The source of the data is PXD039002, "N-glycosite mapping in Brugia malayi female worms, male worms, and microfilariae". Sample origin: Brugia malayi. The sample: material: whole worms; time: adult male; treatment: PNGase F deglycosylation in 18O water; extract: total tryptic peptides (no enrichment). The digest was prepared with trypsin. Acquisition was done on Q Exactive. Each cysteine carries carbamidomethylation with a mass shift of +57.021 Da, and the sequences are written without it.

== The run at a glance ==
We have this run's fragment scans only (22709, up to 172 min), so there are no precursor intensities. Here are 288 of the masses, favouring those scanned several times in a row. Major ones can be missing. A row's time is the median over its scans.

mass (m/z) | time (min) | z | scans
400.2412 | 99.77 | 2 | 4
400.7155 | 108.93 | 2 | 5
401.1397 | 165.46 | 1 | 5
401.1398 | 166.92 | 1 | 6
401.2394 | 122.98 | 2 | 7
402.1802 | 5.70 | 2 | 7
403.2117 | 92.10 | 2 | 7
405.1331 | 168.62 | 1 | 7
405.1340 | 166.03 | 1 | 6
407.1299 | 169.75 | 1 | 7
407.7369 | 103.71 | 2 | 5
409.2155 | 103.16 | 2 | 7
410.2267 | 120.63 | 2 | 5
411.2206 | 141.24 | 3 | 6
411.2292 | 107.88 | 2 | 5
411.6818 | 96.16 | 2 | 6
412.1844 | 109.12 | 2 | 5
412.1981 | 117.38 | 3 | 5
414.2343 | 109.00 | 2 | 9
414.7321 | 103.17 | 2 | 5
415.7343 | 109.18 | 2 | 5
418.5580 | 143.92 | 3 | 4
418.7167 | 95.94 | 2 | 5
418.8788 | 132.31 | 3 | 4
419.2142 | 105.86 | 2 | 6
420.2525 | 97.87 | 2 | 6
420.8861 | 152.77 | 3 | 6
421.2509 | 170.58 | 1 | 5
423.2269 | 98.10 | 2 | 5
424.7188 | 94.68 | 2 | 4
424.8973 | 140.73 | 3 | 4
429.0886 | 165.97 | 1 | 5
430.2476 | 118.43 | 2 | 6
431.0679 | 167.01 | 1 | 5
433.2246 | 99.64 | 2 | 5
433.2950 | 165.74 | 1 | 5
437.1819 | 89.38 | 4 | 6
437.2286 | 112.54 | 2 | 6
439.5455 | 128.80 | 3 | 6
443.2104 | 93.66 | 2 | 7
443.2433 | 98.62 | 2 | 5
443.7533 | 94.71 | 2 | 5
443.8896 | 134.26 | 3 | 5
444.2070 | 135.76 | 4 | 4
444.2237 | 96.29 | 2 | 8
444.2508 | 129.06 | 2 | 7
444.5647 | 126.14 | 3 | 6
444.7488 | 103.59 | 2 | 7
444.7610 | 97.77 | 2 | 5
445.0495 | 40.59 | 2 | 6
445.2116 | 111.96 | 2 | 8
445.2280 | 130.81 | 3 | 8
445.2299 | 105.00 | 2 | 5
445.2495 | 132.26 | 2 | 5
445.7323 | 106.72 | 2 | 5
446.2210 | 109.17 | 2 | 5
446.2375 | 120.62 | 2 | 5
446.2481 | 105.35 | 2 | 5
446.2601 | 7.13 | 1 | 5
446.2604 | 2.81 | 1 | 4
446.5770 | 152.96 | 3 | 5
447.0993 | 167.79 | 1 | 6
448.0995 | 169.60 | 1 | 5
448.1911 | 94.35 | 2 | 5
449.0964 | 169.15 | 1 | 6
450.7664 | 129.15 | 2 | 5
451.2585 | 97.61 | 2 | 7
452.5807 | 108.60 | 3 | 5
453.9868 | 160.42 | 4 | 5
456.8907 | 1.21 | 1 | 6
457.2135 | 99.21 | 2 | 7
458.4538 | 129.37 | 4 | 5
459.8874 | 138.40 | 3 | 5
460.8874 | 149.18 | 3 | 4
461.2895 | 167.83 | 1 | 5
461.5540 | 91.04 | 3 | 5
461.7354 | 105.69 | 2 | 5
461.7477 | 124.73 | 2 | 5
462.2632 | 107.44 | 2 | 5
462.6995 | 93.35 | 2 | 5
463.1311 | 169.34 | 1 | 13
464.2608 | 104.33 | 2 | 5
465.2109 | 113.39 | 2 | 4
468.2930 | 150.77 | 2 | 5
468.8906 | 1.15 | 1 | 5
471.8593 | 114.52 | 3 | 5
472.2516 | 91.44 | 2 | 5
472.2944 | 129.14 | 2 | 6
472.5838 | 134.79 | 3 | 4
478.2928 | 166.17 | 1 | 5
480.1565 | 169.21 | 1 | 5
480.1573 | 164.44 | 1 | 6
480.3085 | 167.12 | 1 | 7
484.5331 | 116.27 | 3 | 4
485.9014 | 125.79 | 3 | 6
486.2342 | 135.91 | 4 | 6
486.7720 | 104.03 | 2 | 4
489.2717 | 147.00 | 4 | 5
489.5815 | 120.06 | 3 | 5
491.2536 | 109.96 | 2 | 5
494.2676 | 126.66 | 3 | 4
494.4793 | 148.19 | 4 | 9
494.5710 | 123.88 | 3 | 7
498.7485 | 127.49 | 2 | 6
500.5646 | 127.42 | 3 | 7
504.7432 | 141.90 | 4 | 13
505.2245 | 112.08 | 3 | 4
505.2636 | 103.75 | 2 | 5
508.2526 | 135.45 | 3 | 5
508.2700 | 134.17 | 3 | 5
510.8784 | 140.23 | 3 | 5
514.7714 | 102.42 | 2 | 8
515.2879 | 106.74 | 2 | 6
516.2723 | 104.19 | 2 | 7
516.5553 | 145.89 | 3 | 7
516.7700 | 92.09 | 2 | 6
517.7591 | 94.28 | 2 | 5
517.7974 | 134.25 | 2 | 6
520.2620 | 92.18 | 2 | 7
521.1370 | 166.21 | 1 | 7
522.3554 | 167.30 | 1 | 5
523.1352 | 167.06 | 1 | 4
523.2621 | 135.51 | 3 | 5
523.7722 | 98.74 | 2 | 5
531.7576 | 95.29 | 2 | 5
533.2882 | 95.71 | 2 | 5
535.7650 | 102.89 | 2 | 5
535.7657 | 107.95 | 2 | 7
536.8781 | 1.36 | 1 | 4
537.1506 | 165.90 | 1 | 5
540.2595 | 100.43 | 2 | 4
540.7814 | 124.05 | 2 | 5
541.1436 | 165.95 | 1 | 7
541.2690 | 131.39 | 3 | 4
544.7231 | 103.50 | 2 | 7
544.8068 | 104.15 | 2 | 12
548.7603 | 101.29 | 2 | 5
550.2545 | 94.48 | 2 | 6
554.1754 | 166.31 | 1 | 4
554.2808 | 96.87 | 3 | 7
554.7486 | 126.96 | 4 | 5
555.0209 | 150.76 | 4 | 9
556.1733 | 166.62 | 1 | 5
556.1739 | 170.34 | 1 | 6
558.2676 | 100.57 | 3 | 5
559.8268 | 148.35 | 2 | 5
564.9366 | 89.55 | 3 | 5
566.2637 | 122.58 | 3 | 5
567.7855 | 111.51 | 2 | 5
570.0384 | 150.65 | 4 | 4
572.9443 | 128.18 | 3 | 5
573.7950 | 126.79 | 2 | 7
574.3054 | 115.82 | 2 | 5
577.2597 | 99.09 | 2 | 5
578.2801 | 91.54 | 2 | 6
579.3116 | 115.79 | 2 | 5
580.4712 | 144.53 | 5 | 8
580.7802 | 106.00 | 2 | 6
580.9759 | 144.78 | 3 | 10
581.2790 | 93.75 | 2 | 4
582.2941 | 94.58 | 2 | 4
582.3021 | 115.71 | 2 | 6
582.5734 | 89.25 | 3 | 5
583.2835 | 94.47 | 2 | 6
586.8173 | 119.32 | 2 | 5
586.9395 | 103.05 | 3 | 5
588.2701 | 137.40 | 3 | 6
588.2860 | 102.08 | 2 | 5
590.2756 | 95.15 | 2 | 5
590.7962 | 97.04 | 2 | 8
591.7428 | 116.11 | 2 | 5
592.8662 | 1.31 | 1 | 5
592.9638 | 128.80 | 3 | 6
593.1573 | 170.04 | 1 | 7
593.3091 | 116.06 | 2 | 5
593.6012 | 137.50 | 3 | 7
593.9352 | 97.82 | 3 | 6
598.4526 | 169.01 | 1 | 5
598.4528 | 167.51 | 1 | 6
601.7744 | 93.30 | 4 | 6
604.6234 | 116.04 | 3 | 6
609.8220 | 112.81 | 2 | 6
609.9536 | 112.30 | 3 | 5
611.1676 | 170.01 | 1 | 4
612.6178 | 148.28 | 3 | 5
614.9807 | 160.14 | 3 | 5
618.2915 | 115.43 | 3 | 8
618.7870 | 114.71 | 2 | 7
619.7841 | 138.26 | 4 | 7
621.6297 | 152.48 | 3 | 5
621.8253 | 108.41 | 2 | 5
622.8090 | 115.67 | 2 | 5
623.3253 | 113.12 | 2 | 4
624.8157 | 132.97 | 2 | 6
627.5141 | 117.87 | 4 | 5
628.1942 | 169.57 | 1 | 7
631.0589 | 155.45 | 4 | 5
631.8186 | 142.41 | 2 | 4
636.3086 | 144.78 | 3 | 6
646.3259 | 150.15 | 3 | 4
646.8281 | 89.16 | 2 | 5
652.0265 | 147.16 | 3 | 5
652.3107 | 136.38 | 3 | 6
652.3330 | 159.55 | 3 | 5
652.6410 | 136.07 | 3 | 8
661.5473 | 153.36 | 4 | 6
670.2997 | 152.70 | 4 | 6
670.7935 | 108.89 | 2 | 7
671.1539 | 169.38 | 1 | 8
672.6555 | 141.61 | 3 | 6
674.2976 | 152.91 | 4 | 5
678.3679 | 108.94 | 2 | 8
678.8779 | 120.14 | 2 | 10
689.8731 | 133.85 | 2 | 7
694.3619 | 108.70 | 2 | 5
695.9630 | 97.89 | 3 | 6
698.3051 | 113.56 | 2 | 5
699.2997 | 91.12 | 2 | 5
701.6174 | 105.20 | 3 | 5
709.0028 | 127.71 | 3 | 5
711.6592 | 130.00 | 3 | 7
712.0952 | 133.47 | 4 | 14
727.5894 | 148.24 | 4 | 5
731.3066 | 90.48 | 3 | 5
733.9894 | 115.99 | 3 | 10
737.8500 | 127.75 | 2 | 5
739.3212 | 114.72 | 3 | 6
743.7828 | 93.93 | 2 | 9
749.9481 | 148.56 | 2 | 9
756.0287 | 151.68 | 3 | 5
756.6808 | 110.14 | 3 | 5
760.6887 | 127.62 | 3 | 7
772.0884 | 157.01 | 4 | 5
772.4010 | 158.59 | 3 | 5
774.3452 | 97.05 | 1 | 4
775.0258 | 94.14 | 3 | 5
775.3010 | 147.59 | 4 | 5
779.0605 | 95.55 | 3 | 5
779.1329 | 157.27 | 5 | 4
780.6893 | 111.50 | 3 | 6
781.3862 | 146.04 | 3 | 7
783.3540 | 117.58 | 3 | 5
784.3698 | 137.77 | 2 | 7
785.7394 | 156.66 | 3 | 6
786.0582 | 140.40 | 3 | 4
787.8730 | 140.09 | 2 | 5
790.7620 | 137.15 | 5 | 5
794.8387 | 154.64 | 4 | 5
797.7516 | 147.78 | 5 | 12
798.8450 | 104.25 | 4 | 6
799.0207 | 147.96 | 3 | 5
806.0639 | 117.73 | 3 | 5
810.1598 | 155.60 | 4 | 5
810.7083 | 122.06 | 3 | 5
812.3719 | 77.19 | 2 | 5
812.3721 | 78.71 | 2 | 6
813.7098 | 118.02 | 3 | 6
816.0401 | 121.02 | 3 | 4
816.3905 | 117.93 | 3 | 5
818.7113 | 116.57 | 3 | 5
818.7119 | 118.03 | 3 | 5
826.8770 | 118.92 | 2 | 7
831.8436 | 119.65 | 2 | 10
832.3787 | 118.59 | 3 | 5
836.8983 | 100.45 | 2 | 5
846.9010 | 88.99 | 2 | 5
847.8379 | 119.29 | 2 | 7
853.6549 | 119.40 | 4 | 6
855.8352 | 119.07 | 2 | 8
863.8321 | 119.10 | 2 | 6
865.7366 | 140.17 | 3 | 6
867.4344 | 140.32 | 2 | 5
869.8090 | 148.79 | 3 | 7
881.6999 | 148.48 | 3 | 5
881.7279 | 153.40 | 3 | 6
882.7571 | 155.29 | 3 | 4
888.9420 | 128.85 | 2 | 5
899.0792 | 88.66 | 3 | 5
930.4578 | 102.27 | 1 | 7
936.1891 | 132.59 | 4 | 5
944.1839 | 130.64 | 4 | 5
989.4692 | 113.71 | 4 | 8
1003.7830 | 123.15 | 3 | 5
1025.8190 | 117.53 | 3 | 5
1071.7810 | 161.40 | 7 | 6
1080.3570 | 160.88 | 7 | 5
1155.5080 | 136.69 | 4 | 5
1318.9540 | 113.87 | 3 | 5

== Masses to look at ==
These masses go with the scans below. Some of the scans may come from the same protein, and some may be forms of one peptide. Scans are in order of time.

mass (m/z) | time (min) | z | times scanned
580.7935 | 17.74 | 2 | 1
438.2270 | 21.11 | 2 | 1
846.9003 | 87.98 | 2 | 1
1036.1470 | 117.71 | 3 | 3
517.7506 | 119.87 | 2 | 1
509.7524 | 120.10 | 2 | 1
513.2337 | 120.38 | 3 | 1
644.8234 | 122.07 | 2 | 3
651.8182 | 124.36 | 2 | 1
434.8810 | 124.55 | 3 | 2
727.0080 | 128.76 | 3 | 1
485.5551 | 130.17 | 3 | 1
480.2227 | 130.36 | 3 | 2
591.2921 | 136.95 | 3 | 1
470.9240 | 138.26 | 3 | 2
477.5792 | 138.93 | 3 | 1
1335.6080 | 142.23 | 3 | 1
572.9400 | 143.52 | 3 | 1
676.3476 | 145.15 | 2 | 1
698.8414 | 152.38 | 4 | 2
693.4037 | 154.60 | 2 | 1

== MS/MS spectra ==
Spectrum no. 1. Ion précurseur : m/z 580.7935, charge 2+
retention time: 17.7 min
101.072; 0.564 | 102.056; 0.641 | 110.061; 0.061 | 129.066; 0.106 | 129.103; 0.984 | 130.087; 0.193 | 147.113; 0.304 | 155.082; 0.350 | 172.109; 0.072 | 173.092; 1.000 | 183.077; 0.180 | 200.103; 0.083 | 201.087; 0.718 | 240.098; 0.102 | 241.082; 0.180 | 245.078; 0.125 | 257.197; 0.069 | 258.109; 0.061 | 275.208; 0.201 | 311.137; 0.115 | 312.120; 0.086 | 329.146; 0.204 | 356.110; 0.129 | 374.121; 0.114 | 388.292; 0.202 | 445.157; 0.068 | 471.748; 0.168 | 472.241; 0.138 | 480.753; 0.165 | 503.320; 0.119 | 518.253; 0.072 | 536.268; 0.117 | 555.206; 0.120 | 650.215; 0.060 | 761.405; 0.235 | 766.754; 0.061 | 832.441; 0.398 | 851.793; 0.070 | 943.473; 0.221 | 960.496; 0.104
Likeliest peptide: AEQAEEDLKK, probability 99%
Explained peaks:
a2 173.092
y1-H2O 129.103
b2 201.087
imm E 102.056
imm Q 101.072
y7 832.441
y1 147.113
y6 761.405
y8-NH3 943.473
b3 329.146
y3 388.292
y2 275.208
y1-NH3 130.087
b2-H2O 183.077
y8-H2O++ 471.748
y8++ 480.753
y8-NH3++ 472.241
internal-EED-H2O 356.110
internal-ED 245.078
y4 503.320
y9-H2O++ 536.268
b3-H2O 311.137
internal-EED 374.121
y8 960.496
internal-EQ-H2O 240.098
b3-NH3 312.120
internal-QA 200.103
internal-QA-CO 172.109
y2-H2O 257.197
internal-AEED 445.157
internal-EQ 258.109

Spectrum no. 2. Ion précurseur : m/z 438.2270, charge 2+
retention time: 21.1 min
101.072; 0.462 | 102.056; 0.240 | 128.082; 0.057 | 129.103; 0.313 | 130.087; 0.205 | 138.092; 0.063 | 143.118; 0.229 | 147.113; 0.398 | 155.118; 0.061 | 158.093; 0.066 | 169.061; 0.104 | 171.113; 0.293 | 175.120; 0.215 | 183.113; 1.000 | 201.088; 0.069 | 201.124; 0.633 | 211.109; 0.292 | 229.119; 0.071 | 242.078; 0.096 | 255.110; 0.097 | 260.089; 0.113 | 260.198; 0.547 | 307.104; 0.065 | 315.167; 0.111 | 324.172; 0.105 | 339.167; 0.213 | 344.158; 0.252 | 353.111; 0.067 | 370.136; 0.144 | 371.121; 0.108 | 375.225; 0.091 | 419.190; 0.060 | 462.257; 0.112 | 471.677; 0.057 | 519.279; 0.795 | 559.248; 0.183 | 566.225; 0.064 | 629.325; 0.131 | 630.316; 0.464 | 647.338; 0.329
Likeliest peptide: EVQGSDLK, probability 99%
Explained peaks:
y5 519.279
a2 201.124
y2 260.198
y6-NH3 630.316
imm Q 101.072
y1 147.113
y6 647.338
y1-H2O 129.103
b2-H2O 211.109
a1 102.056
b3-H2O 339.167
y1-NH3 130.087
y6-H2O 629.325
internal-GSD 260.089
y4 462.257
y6-H2O++ 315.167
y6++ 324.172
internal-GSD-H2O 242.078
y3 375.225
b2 229.119

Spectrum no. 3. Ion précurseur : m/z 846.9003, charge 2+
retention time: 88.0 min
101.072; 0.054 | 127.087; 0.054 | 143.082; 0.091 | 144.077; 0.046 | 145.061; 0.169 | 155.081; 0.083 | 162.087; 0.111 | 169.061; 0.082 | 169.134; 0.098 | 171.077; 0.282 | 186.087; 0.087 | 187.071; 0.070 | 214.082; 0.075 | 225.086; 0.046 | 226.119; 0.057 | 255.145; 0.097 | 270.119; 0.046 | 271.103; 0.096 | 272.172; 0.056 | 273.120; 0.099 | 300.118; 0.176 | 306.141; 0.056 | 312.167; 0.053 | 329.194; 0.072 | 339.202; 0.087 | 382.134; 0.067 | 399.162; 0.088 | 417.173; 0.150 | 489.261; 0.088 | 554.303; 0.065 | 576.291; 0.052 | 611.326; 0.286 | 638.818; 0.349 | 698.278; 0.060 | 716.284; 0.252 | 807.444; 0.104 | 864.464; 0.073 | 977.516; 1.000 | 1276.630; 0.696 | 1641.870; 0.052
Likeliest peptide: unidentified

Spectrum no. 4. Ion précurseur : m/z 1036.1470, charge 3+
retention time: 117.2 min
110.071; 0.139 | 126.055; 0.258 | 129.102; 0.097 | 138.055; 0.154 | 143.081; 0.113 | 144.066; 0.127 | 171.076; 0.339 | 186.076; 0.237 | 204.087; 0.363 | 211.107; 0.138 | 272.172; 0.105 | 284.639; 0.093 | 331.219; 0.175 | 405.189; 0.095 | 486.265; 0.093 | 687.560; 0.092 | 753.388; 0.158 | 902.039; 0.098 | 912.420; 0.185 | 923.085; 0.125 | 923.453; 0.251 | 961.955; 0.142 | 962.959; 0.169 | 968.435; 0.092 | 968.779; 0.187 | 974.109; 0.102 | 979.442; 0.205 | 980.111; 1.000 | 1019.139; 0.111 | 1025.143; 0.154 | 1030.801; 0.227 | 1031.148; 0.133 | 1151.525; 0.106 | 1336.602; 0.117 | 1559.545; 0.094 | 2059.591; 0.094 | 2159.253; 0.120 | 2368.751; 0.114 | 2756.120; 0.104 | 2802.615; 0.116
Likeliest peptide: no reliable match

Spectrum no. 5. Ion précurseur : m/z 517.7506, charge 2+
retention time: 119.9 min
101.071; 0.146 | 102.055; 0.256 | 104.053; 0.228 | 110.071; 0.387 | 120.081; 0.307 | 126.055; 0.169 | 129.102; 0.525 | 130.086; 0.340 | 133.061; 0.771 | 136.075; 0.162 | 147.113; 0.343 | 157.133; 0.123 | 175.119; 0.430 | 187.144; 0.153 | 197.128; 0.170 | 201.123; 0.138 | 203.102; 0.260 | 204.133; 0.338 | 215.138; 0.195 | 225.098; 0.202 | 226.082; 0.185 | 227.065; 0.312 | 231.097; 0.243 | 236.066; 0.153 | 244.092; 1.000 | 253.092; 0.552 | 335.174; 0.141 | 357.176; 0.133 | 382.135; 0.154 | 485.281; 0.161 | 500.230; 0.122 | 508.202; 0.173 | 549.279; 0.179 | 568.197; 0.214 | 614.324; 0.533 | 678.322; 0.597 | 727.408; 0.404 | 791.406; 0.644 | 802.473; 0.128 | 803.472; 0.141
Likeliest peptide: DQIENM(+15.99)IR, probability 99%
Explained peaks:
b2 244.092
y6 791.406
y5 678.322
y5-CH4SO 614.324
y1 175.119
y6-CH4SO 727.408
b2-NH3 227.065
imm E 102.055
imm M 104.053
b2-H2O 226.082
y4 549.279
y4-CH4SO 485.281
imm Q 101.071
b3 357.176

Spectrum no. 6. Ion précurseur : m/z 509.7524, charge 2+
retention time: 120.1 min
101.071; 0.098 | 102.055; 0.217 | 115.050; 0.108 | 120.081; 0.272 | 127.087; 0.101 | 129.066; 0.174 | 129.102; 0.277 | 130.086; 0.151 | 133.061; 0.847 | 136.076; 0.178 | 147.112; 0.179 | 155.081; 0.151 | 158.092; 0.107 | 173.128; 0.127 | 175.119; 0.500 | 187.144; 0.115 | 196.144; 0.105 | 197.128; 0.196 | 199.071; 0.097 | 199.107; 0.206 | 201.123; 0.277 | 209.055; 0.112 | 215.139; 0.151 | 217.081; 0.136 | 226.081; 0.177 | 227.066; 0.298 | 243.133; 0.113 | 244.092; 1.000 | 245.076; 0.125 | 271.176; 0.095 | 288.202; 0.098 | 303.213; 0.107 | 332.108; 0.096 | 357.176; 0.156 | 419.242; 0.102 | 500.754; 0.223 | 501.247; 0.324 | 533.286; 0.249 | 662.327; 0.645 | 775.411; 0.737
Compared with scan 5, this peptide measures about 16.00 Da lighter. The peaks in common include scan 5's b2, b3 and y1. Moved by the same mass: scan 5's y4 to 533.286, y5 to 662.327, y6 to 775.411.
Likeliest peptide: DQIENMIR, probability 99%
Explained peaks:
b2 244.092
y6 775.411
y5 662.327
y1 175.119
b2-NH3 227.066
y4 533.286
imm E 102.055
b2-H2O 226.081
b3 357.176
internal-IE-CO 215.139
internal-IE 243.133
y1-NH3 158.092
y3 419.242
imm Q 101.071
y2 288.202
y2-NH3 271.176

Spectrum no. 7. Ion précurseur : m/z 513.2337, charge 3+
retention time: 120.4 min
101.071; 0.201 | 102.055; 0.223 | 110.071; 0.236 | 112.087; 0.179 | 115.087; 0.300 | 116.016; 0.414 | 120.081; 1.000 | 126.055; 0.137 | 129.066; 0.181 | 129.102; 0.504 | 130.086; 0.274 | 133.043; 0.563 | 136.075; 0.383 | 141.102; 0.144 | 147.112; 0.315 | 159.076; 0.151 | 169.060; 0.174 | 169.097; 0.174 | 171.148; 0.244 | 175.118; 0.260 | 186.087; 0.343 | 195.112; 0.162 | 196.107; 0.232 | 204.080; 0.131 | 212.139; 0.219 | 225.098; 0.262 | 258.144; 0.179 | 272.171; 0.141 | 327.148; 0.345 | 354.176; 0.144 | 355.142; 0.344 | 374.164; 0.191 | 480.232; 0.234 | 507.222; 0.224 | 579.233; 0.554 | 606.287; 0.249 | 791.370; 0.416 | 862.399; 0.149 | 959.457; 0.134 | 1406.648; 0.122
Likeliest peptide: SHPPCPAGQVCAEK, probability 99%
Explained peaks:
imm C(cam) 133.043
b5 579.233
y1-H2O 129.102
y7 791.370
internal-PPC 355.142
y1 147.112
y1-NH3 130.086
b2 225.098
y5 606.287
imm H 110.071
y9++ 480.232
y4 507.222
imm E 102.055
imm Q 101.071
b7++ 374.164
y2-H2O 258.144
y8 862.399
internal-PAGQ 354.176
y9 959.457

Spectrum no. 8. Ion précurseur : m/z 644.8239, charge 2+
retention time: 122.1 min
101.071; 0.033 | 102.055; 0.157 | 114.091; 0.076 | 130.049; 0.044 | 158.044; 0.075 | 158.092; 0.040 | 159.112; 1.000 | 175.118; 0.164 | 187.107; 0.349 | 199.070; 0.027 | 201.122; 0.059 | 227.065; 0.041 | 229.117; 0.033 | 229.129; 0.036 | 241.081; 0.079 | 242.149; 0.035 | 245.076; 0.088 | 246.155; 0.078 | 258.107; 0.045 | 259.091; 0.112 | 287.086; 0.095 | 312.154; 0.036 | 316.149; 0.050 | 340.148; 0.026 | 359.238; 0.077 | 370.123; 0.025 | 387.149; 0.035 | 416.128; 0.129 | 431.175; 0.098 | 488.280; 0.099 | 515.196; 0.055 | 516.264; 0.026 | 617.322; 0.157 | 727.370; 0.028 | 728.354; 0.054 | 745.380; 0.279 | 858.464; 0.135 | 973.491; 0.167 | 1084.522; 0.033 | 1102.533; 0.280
Likeliest peptide: SVEDIQEELAR, probability 99%
Explained peaks:
a2 159.112
b2 187.107
y9 1102.533
y6 745.380
y8 973.491
y1 175.118
y5 617.322
imm E 102.055
y7 858.464
internal-EE 259.091
y4 488.280
b4 431.175
internal-ED 245.076
internal-EE-H2O 241.081
y2 246.155
y3 359.238
internal-VE-CO 201.122
y6-NH3 728.354
b3 316.149
internal-QE 258.107
internal-ED-H2O 227.065
y1-NH3 158.092
y2-NH3 229.129
internal-IQ 242.149
internal-QEE 387.149
y9-H2O 1084.522
internal-VE 229.117
imm Q 101.071
y6-H2O 727.370

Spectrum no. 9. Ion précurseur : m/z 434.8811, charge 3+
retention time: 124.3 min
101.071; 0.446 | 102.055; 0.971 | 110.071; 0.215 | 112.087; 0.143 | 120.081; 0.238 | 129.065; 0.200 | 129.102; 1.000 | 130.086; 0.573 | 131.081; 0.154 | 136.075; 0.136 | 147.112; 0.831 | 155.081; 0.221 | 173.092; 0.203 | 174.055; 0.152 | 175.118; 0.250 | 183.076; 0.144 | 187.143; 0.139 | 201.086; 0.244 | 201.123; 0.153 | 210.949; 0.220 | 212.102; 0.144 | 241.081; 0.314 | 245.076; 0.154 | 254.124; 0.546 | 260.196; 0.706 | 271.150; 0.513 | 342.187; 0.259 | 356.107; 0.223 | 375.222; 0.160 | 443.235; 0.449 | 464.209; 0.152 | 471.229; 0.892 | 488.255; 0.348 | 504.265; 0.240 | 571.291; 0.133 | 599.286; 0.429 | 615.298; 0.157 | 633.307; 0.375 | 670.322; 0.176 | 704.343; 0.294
Likeliest peptide: NRAEQAEEDLK, probability 99%
Explained peaks:
y1-H2O 129.102
imm E 102.055
b4 471.229
y1 147.112
y2 260.196
y1-NH3 130.086
b2-NH3 254.124
b2 271.150
a4 443.235
imm Q 101.071
b5 599.286
y5 633.307
y6 704.343
b3 342.187
internal-AE 201.086
y4 504.265
internal-AE-CO 173.092
b6 670.322
y3 375.222
y5-H2O 615.298
internal-ED 245.076
internal-AE-H2O 183.076
imm R-NH3 112.087
a5 571.291

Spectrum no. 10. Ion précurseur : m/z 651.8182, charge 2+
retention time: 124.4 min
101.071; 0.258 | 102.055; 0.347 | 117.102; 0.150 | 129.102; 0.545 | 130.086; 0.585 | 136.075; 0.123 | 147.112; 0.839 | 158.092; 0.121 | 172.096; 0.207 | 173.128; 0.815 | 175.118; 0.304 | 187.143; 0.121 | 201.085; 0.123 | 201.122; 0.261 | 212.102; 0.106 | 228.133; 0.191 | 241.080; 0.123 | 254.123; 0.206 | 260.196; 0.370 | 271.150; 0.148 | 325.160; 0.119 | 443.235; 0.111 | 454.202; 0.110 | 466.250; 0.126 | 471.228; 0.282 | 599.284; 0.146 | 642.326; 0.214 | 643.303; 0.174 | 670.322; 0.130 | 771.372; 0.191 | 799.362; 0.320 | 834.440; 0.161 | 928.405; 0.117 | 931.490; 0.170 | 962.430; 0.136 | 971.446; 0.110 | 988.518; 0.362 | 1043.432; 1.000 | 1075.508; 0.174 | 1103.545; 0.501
The same neutral mass as scan 9, at another charge and at about the same time. The peaks in common include that scan's b2, b4, b5, b6, y1 and y2.
Likeliest peptide: NRAEQAEEDLK, probability 99%
Explained peaks:
b9 1043.432
y1 147.112
y1-NH3 130.086
y1-H2O 129.102
y2 260.196
imm E 102.055
b7 799.362
b4 471.228
imm Q 101.071
a6 642.326
b2-NH3 254.123
a7 771.372
p-NH3++ 643.303
b2 271.150
b5 599.284
b6 670.322
internal-AE 201.085
b3-NH3 325.160
b8 928.405
a4 443.235
b4-NH3 454.202

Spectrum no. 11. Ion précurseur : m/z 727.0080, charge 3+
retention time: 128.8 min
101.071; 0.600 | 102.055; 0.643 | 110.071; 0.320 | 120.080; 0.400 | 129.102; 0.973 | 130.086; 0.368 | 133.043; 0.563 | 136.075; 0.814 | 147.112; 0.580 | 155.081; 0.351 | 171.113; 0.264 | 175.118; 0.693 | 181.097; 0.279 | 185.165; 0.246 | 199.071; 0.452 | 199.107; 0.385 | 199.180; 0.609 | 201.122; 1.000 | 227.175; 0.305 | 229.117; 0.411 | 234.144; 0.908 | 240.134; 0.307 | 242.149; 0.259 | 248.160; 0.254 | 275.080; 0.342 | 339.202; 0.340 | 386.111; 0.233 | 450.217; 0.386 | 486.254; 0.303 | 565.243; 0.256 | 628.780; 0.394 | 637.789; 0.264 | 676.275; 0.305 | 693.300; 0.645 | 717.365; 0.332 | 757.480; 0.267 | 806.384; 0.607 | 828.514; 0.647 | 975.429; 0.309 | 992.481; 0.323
Likeliest peptide: EKVEVCNQAESVIQDTDSK, probability 99%
Explained peaks:
y1-H2O 129.102
y2 234.144
y6 693.300
a1 102.055
y7 806.384
imm Q 101.071
y1 147.112
imm C(cam) 133.043
b11-H2O++ 628.780
y4 450.217
y1-NH3 130.086
b3-H2O 339.202
y9 992.481
b2-H2O 240.134
y6-NH3 676.275
b4 486.254
b11++ 637.789
y5 565.243

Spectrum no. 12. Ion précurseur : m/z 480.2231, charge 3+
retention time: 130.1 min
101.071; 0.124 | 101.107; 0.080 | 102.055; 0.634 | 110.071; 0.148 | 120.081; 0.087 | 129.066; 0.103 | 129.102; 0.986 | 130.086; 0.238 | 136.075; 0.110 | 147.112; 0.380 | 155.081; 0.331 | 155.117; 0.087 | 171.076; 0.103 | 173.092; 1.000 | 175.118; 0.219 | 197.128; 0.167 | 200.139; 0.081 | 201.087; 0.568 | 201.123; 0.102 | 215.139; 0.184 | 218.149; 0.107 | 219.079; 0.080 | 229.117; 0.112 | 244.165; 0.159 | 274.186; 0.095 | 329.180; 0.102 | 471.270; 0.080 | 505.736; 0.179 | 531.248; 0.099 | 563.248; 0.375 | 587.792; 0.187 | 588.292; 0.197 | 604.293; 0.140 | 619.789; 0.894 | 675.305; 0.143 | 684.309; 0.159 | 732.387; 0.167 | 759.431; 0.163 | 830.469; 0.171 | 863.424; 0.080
Likeliest peptide: AEIDM(+15.99)MKEEQAK, probability 85%; else AEIDMM(+15.99)KEEQAK, probability 10%
Explained peaks (best match):
a2 173.092
y1-H2O 129.102
y10++ 619.789
imm E 102.055
b2 201.087
y1 147.112
y9++ 563.248
y1-NH3 130.086
y10-CH4SO++ isotope 588.292
y10-CH4SO++ 587.792
y8++ 505.736
y6 732.387
y11++ 684.309
y11-H2O++ 675.305
y5 604.293
imm Q 101.071
internal-ID 229.117
y2 218.149
y3-NH3 329.180
y2-NH3 201.123
y9-CH4SO++ 531.248
y2-H2O 200.139
imm K 101.107
y7 863.424

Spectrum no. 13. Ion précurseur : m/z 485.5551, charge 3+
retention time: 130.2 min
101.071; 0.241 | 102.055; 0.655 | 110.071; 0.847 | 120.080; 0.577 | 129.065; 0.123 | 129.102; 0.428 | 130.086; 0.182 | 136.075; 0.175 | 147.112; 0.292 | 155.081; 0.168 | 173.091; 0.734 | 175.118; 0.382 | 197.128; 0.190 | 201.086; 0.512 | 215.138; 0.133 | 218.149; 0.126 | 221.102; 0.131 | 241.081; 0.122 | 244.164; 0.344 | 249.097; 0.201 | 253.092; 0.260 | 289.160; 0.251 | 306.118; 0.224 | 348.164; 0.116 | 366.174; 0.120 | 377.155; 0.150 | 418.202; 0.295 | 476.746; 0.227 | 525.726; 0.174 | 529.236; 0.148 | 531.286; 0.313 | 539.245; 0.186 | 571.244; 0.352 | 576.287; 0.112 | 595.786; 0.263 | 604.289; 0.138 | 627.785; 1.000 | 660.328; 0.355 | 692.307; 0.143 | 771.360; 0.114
Against scan 12, this peptide measures about 16.00 Da heavier. Shared peaks include that scan's b2, y1, y2 and y5. Shifted by that mass, divided by the ion's charge: that scan's y9++ to 571.244, y10++ to 627.785, y11++ to 692.307.
Likeliest peptide: AEIDM(+15.99)M(+15.99)KEEQAK, probability 99%
Explained peaks:
y10++ 627.785
a2 173.091
imm E 102.055
b2 201.086
y1-H2O 129.102
y9++ 571.244
y1 147.112
y10-CH4SO++ 595.786
imm Q 101.071
y9-CH4SO++ 539.245
y1-NH3 130.086
y11++ 692.307
y5 604.289
y2 218.149

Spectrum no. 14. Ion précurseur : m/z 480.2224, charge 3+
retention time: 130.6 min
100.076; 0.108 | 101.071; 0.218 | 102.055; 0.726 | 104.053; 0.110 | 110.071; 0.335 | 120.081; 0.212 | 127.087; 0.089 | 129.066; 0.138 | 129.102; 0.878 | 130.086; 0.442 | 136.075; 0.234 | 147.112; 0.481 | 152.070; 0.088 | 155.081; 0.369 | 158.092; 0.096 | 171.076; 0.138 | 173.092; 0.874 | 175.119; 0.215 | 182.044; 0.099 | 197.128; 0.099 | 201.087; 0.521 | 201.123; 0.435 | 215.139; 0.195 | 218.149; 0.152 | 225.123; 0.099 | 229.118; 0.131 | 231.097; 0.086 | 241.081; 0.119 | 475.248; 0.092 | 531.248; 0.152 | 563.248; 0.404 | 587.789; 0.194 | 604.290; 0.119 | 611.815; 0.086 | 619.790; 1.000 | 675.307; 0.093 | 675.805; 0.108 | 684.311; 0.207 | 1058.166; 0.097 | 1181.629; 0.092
Same precursor as scan 12. A modification may sit on another residue here, which would move the fragments between the two sites. Shared peaks include that scan's b2, y1, y2, y5, y9++, y10++ and y11++.
Likeliest peptide: AEIDMM(+15.99)KEEQAK, probability 55%; else AEIDM(+15.99)MKEEQAK, probability 40%
Explained peaks (best match):
y10++ 619.790
y1-H2O 129.102
a2 173.092
imm E 102.055
b2 201.087
y1 147.112
y1-NH3 130.086
y2-NH3 201.123
y9++ 563.248
imm Q 101.071
y11++ 684.311
y10-CH4SO++ 587.789
y9-CH4SO++ 531.248
y2 218.149
internal-ID 229.118
y5 604.290
imm M 104.053
y11-H2O++ isotope 675.805
y11-H2O++ 675.307
y4 475.248

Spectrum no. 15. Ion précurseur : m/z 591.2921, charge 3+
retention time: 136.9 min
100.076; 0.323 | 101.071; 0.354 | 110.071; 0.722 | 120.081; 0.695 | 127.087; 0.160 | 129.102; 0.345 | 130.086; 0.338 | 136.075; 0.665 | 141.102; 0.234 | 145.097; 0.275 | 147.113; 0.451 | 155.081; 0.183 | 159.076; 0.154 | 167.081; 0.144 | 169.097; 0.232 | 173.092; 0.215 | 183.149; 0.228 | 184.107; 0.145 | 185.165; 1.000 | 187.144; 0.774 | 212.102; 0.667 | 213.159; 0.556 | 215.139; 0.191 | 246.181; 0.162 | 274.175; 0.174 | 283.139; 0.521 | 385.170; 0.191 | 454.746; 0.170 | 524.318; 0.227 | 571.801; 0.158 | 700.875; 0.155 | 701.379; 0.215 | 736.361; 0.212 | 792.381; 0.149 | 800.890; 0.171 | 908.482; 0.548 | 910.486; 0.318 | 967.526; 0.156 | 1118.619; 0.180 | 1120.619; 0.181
Likeliest peptide: ATQDDVFDQHAANLVK, probability 90%
Explained peaks:
imm H 110.071
imm F 120.081
b3-H2O 283.139
y1 147.113
imm Q 101.071
y1-H2O 129.102
y1-NH3 130.086
a2 145.097
b2 173.092
y13++ 736.361
b2-H2O 155.081
y2 246.181
y10++ 571.801

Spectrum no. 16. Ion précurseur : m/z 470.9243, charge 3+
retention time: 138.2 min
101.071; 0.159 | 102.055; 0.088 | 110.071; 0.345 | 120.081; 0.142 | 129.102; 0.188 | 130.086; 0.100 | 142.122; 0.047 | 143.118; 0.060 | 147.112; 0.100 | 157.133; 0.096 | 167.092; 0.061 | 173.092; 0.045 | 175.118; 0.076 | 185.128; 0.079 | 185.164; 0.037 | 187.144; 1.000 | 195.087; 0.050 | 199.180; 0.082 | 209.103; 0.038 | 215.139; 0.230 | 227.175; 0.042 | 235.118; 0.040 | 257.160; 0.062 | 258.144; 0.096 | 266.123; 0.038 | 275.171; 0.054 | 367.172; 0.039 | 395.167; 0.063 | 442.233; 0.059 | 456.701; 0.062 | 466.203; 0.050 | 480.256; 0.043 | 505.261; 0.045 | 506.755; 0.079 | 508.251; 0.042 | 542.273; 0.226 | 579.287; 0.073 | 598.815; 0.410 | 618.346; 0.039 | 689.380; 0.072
Likeliest peptide: TLIAEGHALTEQK, probability 99%
Explained peaks:
a2 187.144
y11++ 598.815
imm H 110.071
b2 215.139
y10++ 542.273
y1-H2O 129.102
imm Q 101.071
y1-NH3 130.086
y1 147.112
internal-IA-CO 157.133
y2-NH3 258.144
imm E 102.055
internal-LI-CO 199.180
internal-IA 185.128
y9++ 506.755
y6 689.380
internal-AEGH 395.167
y2-H2O 257.160
internal-GH-CO 167.092
y8++ 442.233
y2 275.171
internal-GH 195.087
y4 505.261
internal-LI 227.175
y5 618.346
internal-HA 209.103
internal-GHA 266.123

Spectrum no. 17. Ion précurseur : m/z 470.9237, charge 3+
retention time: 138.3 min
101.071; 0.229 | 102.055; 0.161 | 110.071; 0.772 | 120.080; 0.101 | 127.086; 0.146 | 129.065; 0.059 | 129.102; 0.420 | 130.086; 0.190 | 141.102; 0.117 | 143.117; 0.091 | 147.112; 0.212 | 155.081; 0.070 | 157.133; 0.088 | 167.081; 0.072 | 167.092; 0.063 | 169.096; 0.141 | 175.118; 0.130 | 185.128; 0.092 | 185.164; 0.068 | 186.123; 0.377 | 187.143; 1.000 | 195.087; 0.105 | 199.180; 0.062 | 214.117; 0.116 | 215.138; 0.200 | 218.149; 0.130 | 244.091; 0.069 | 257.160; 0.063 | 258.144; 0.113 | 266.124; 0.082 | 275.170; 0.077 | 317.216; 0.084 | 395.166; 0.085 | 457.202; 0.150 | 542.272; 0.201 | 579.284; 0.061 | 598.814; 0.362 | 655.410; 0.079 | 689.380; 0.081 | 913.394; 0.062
The same precursor as scan 16 and at about the same time. The peaks in common include that scan's b2, y1, y2, y6, y10++ and y11++.
Likeliest peptide: TLIAEGHALTEQK, probability 90%
Explained peaks:
a2 187.143
imm H 110.071
y1-H2O 129.102
y11++ 598.814
imm Q 101.071
y1 147.112
y10++ 542.272
b2 215.138
y1-NH3 130.086
imm E 102.055
y2-NH3 258.144
internal-GH 195.087
internal-IA 185.128
internal-IA-CO 157.133
internal-AEGH 395.166
internal-GHA 266.124
y6 689.380
y2 275.170
y2-H2O 257.160
internal-GH-CO 167.092

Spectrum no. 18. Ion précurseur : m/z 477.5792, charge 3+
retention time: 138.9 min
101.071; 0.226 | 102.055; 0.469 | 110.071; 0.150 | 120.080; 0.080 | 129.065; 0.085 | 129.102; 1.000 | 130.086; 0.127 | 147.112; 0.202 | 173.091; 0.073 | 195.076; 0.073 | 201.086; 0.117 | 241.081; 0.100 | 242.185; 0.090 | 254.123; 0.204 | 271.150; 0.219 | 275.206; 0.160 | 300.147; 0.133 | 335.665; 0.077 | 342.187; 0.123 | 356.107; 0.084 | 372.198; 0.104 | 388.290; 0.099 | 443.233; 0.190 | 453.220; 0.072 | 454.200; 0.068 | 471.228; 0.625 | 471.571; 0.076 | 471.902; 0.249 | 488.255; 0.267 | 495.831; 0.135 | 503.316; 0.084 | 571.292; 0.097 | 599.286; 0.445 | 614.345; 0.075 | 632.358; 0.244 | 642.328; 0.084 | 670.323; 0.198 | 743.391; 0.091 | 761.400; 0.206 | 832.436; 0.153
Compared with scan 10, this peptide measures about 128.09 Da heavier. Recurring here: that scan's b2, b4, b5, b6 and y1. Shifted by that mass: that scan's y2 to 388.290 (y3 here).
Likeliest peptide: NRAEQAEEDLKK, probability 99%
Explained peaks:
y1-H2O 129.102
b4 471.228
imm E 102.055
b5 599.286
p-NH3+++ 471.902
y5 632.358
imm Q 101.071
b2 271.150
y6 761.400
b2-NH3 254.123
y1 147.112
b6 670.323
a4 443.233
y2 275.206
y7 832.436
b5++ 300.147
y1-NH3 130.086
b3 342.187
internal-AE 201.086
y6-H2O++ 372.198
y3 388.290
a5 571.292
y6-H2O 743.391
internal-LK 242.185
y4 503.316
a6 642.328
b6++ 335.665
p-H2O+++ 471.571
y5-H2O 614.345
internal-AE-CO 173.091
b4-H2O 453.220
b4-NH3 454.200

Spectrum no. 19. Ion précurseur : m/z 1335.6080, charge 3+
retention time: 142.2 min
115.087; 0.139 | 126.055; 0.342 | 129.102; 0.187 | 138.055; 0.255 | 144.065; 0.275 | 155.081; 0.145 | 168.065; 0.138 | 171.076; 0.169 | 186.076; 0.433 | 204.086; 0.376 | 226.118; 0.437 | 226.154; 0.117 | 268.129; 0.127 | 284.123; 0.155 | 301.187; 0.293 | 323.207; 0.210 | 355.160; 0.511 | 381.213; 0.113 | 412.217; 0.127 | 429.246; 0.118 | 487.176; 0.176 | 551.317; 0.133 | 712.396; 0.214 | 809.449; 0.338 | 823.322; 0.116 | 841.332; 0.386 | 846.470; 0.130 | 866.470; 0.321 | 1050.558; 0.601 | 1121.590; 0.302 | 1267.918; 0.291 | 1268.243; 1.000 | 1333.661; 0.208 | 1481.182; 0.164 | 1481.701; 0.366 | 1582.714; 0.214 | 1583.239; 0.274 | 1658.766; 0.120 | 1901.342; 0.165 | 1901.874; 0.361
Likeliest peptide: unknown

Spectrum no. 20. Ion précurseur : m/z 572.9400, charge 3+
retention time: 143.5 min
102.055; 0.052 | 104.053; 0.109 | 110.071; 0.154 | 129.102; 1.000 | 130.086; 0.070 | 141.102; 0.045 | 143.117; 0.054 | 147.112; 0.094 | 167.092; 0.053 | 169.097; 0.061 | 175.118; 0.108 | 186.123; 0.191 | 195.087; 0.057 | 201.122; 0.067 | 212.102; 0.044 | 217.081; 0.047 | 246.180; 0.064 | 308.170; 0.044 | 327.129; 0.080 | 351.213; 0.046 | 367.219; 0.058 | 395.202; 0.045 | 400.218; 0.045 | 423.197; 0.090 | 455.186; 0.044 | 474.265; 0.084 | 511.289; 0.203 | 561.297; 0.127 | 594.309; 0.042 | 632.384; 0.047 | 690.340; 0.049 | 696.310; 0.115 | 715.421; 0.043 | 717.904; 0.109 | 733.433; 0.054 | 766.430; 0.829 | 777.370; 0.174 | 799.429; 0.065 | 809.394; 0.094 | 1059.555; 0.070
Likeliest peptide: DLGHICIMSESGIER, probability 99%
Explained peaks:
y7 777.370
imm H 110.071
y5 561.297
b6 696.310
imm M 104.053
y1 175.118
b7 809.394
b4 423.197
y4 474.265
a2 201.122
imm E 102.055
y6 690.340
a4 395.202
y3-NH3 400.218
b4++ 212.102
internal-LGH 308.170

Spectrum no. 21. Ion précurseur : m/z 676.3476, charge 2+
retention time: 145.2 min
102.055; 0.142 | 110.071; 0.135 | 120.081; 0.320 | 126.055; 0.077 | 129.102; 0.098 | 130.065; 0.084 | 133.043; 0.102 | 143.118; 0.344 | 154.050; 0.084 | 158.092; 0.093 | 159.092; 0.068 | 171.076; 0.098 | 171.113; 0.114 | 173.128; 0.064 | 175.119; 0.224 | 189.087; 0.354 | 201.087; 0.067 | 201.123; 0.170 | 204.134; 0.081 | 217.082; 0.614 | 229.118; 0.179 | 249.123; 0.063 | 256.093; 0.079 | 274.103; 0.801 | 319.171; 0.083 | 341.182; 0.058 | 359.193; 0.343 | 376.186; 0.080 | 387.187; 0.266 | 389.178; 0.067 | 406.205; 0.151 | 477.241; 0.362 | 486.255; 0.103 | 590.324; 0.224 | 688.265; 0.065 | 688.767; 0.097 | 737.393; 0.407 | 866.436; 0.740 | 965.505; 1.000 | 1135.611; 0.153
Likeliest peptide: SEGIVEFIASGSR, probability 99%
Explained peaks:
y9 965.505
b3 274.103
y8 866.436
b2 217.082
y7 737.393
y5 477.241
a2 189.087
internal-GI-CO 143.118
a4 359.193
imm F 120.081
b4 387.187
y6 590.324
y1 175.119
internal-VE 229.118
internal-VE-CO 201.123
y11 1135.611
y4 406.205
imm E 102.055
internal-GI 171.113
b5 486.255
y1-NH3 158.092
y3 319.171
internal-VEF 376.186
b3-H2O 256.093
y4-NH3 389.178

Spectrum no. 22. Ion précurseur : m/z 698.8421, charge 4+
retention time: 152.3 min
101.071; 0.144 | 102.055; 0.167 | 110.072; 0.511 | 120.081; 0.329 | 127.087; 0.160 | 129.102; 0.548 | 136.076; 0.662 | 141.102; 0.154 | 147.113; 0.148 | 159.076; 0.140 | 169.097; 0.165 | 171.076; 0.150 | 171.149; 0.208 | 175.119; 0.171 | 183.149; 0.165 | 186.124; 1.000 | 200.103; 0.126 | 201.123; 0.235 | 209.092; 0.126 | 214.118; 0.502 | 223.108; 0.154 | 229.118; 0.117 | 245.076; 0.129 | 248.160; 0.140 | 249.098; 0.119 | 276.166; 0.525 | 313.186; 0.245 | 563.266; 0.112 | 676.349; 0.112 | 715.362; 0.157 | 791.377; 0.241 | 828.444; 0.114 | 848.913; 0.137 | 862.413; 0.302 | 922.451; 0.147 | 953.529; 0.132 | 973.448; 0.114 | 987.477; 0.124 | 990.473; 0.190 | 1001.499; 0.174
Likeliest peptide: NVVVTGSYEFADTTGHISSVHVTDTR, probability 90%
Explained peaks:
a2 186.124
imm Y 136.076
y2 276.166
imm H 110.072
b2 214.118
imm F 120.081
b3 313.186
internal-VT 201.123
y9 1001.499
y1 175.119
imm E 102.055
y17++ 922.451
internal-TG 159.076
y16++ 848.913

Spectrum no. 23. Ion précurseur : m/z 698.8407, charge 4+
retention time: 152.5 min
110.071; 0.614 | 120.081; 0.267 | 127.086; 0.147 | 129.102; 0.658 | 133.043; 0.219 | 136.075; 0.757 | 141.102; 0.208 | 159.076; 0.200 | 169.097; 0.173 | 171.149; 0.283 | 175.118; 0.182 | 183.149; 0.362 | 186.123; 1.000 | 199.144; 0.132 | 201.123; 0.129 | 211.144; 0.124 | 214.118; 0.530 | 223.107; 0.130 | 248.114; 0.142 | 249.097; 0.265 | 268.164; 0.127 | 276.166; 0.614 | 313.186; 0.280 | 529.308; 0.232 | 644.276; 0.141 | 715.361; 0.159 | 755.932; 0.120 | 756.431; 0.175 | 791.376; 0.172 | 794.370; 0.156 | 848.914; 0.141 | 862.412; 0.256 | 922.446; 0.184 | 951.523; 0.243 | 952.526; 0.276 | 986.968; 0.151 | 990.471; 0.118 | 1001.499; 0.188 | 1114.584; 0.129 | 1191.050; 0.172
Same precursor as scan 22 and at about the same time. Shared peaks include that scan's b2, b3, y1, y2, y9, y16++ and y17++.
Likeliest peptide: NVVVTGSYEFADTTGHISSVHVTDTR, probability 90%
Explained peaks:
a2 186.123
imm Y 136.075
imm H 110.071
y2 276.166
b2 214.118
internal-VV-CO 171.149
b3 313.186
imm F 120.081
internal-TG 159.076
y9 1001.499
y17++ 922.446
y1 175.118
y22++ 1191.050
y22+++ 794.370
y18++ 986.968
y16++ 848.914
internal-VV 199.144
internal-VT 201.123
y10 1114.584

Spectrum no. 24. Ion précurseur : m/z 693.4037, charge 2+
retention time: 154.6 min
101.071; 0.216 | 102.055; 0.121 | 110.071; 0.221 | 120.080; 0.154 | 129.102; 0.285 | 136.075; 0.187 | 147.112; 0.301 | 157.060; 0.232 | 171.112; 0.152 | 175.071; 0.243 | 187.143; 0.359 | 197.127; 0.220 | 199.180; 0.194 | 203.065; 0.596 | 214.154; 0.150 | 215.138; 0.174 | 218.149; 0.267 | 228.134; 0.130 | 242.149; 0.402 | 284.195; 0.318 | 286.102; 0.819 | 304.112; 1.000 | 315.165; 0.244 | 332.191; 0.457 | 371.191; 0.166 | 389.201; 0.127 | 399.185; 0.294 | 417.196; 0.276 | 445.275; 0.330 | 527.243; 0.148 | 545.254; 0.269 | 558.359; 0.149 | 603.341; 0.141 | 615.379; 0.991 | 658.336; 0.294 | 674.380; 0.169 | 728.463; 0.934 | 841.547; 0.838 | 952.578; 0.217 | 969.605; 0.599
Likeliest peptide: SDTLQIIGLLNAK, probability 99%
Explained peaks:
b3 304.112
y6 615.379
y7 728.463
y8 841.547
b3-H2O 286.102
y9 969.605
b2 203.065
y3 332.191
internal-LQ 242.149
internal-TL-CO 187.143
y4 445.275
internal-IIG 284.195
y1 147.112
b4-H2O 399.185
b6 658.336
y1-H2O 129.102
b4 417.196
b5 545.254
y2 218.149
y3-NH3 315.165
a2 175.071
internal-TL-H2O 197.127
y9-NH3 952.578
imm Q 101.071
internal-TL 215.138
internal-IG 171.112
internal-LQ-CO 214.154
y5 558.359
b5-H2O 527.243
internal-LN 228.134
a4 389.201

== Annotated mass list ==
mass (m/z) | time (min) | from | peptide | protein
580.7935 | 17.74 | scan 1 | AEQAEEDLKK | Bm4654, isoform b (A0A4E9F9L7)
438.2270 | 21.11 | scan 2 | EVQGSDLK | Bma-rps-1
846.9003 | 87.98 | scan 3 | not assigned | -
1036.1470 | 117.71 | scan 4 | not assigned | -
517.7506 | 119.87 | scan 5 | DQIENM(+15.99)IR | bma-hsp-6
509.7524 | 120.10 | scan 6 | DQIENMIR | bma-hsp-6
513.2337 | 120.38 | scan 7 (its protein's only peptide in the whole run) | SHPPCPAGQVCAEK | Bm4582 (A0A0K0JFB2) (rests on one peptide)
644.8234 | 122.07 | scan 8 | SVEDIQEELAR | Bm4654, isoform b (A0A4E9F9L7)
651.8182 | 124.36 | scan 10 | NRAEQAEEDLK | Bm4654, isoform b (A0A4E9F9L7)
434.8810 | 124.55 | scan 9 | NRAEQAEEDLK | Bm4654, isoform b (A0A4E9F9L7)
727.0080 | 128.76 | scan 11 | EKVEVCNQAESVIQDTDSK | bma-hsp-6
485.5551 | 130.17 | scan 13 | AEIDM(+15.99)M(+15.99)KEEQAK | Bm4654, isoform b (A0A4E9F9L7)
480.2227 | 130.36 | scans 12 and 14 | AEIDM(+15.99)MKEEQAK (site uncertain) | Bm4654, isoform b (A0A4E9F9L7)
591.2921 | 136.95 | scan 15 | ATQDDVFDQHAANLVK | bma-amph-1
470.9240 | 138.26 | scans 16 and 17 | TLIAEGHALTEQK | Bma-tsn-1
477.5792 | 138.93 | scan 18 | NRAEQAEEDLKK | Bm4654, isoform b (A0A4E9F9L7)
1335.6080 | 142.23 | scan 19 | not assigned | -
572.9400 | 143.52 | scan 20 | DLGHICIMSESGIER | bma-hprt-1
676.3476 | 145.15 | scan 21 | SEGIVEFIASGSR | Bma-tsn-1
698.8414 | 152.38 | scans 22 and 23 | NVVVTGSYEFADTTGHISSVHVTDTR | bma-tmed-10
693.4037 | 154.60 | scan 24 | SDTLQIIGLLNAK | bma-hprt-1

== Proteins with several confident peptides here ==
- Scans 1, 8, 9, 10, 12, 13, 14 and 18: 5 peptides of Bm4654, isoform b (Bm8362, A0A4E9F9L7). These scans cover residues 256-267, 276-287 and 502-512 of its 522 residues.
- Scans 5, 6 and 11: 2 peptides of Bm13662, isoform a (bma-hsp-6, A0A0H5S7C6). These scans cover residues 544-551 and 565-583 of its 669 residues.
- Scans 16, 17 and 21: 2 peptides of Staphylococcal nuclease domain-containing protein 1 (Bma-tsn-1, A0A1I9G1A5). These scans cover residues 518-530 and 857-869 of its 906 residues.
- Scans 20 and 24: 2 peptides of Hypoxanthine phosphoribosyltransferase (bma-hprt-1, A0A0H5S2S1). These scans cover residues 119-131 and 209-223 of its 228 residues.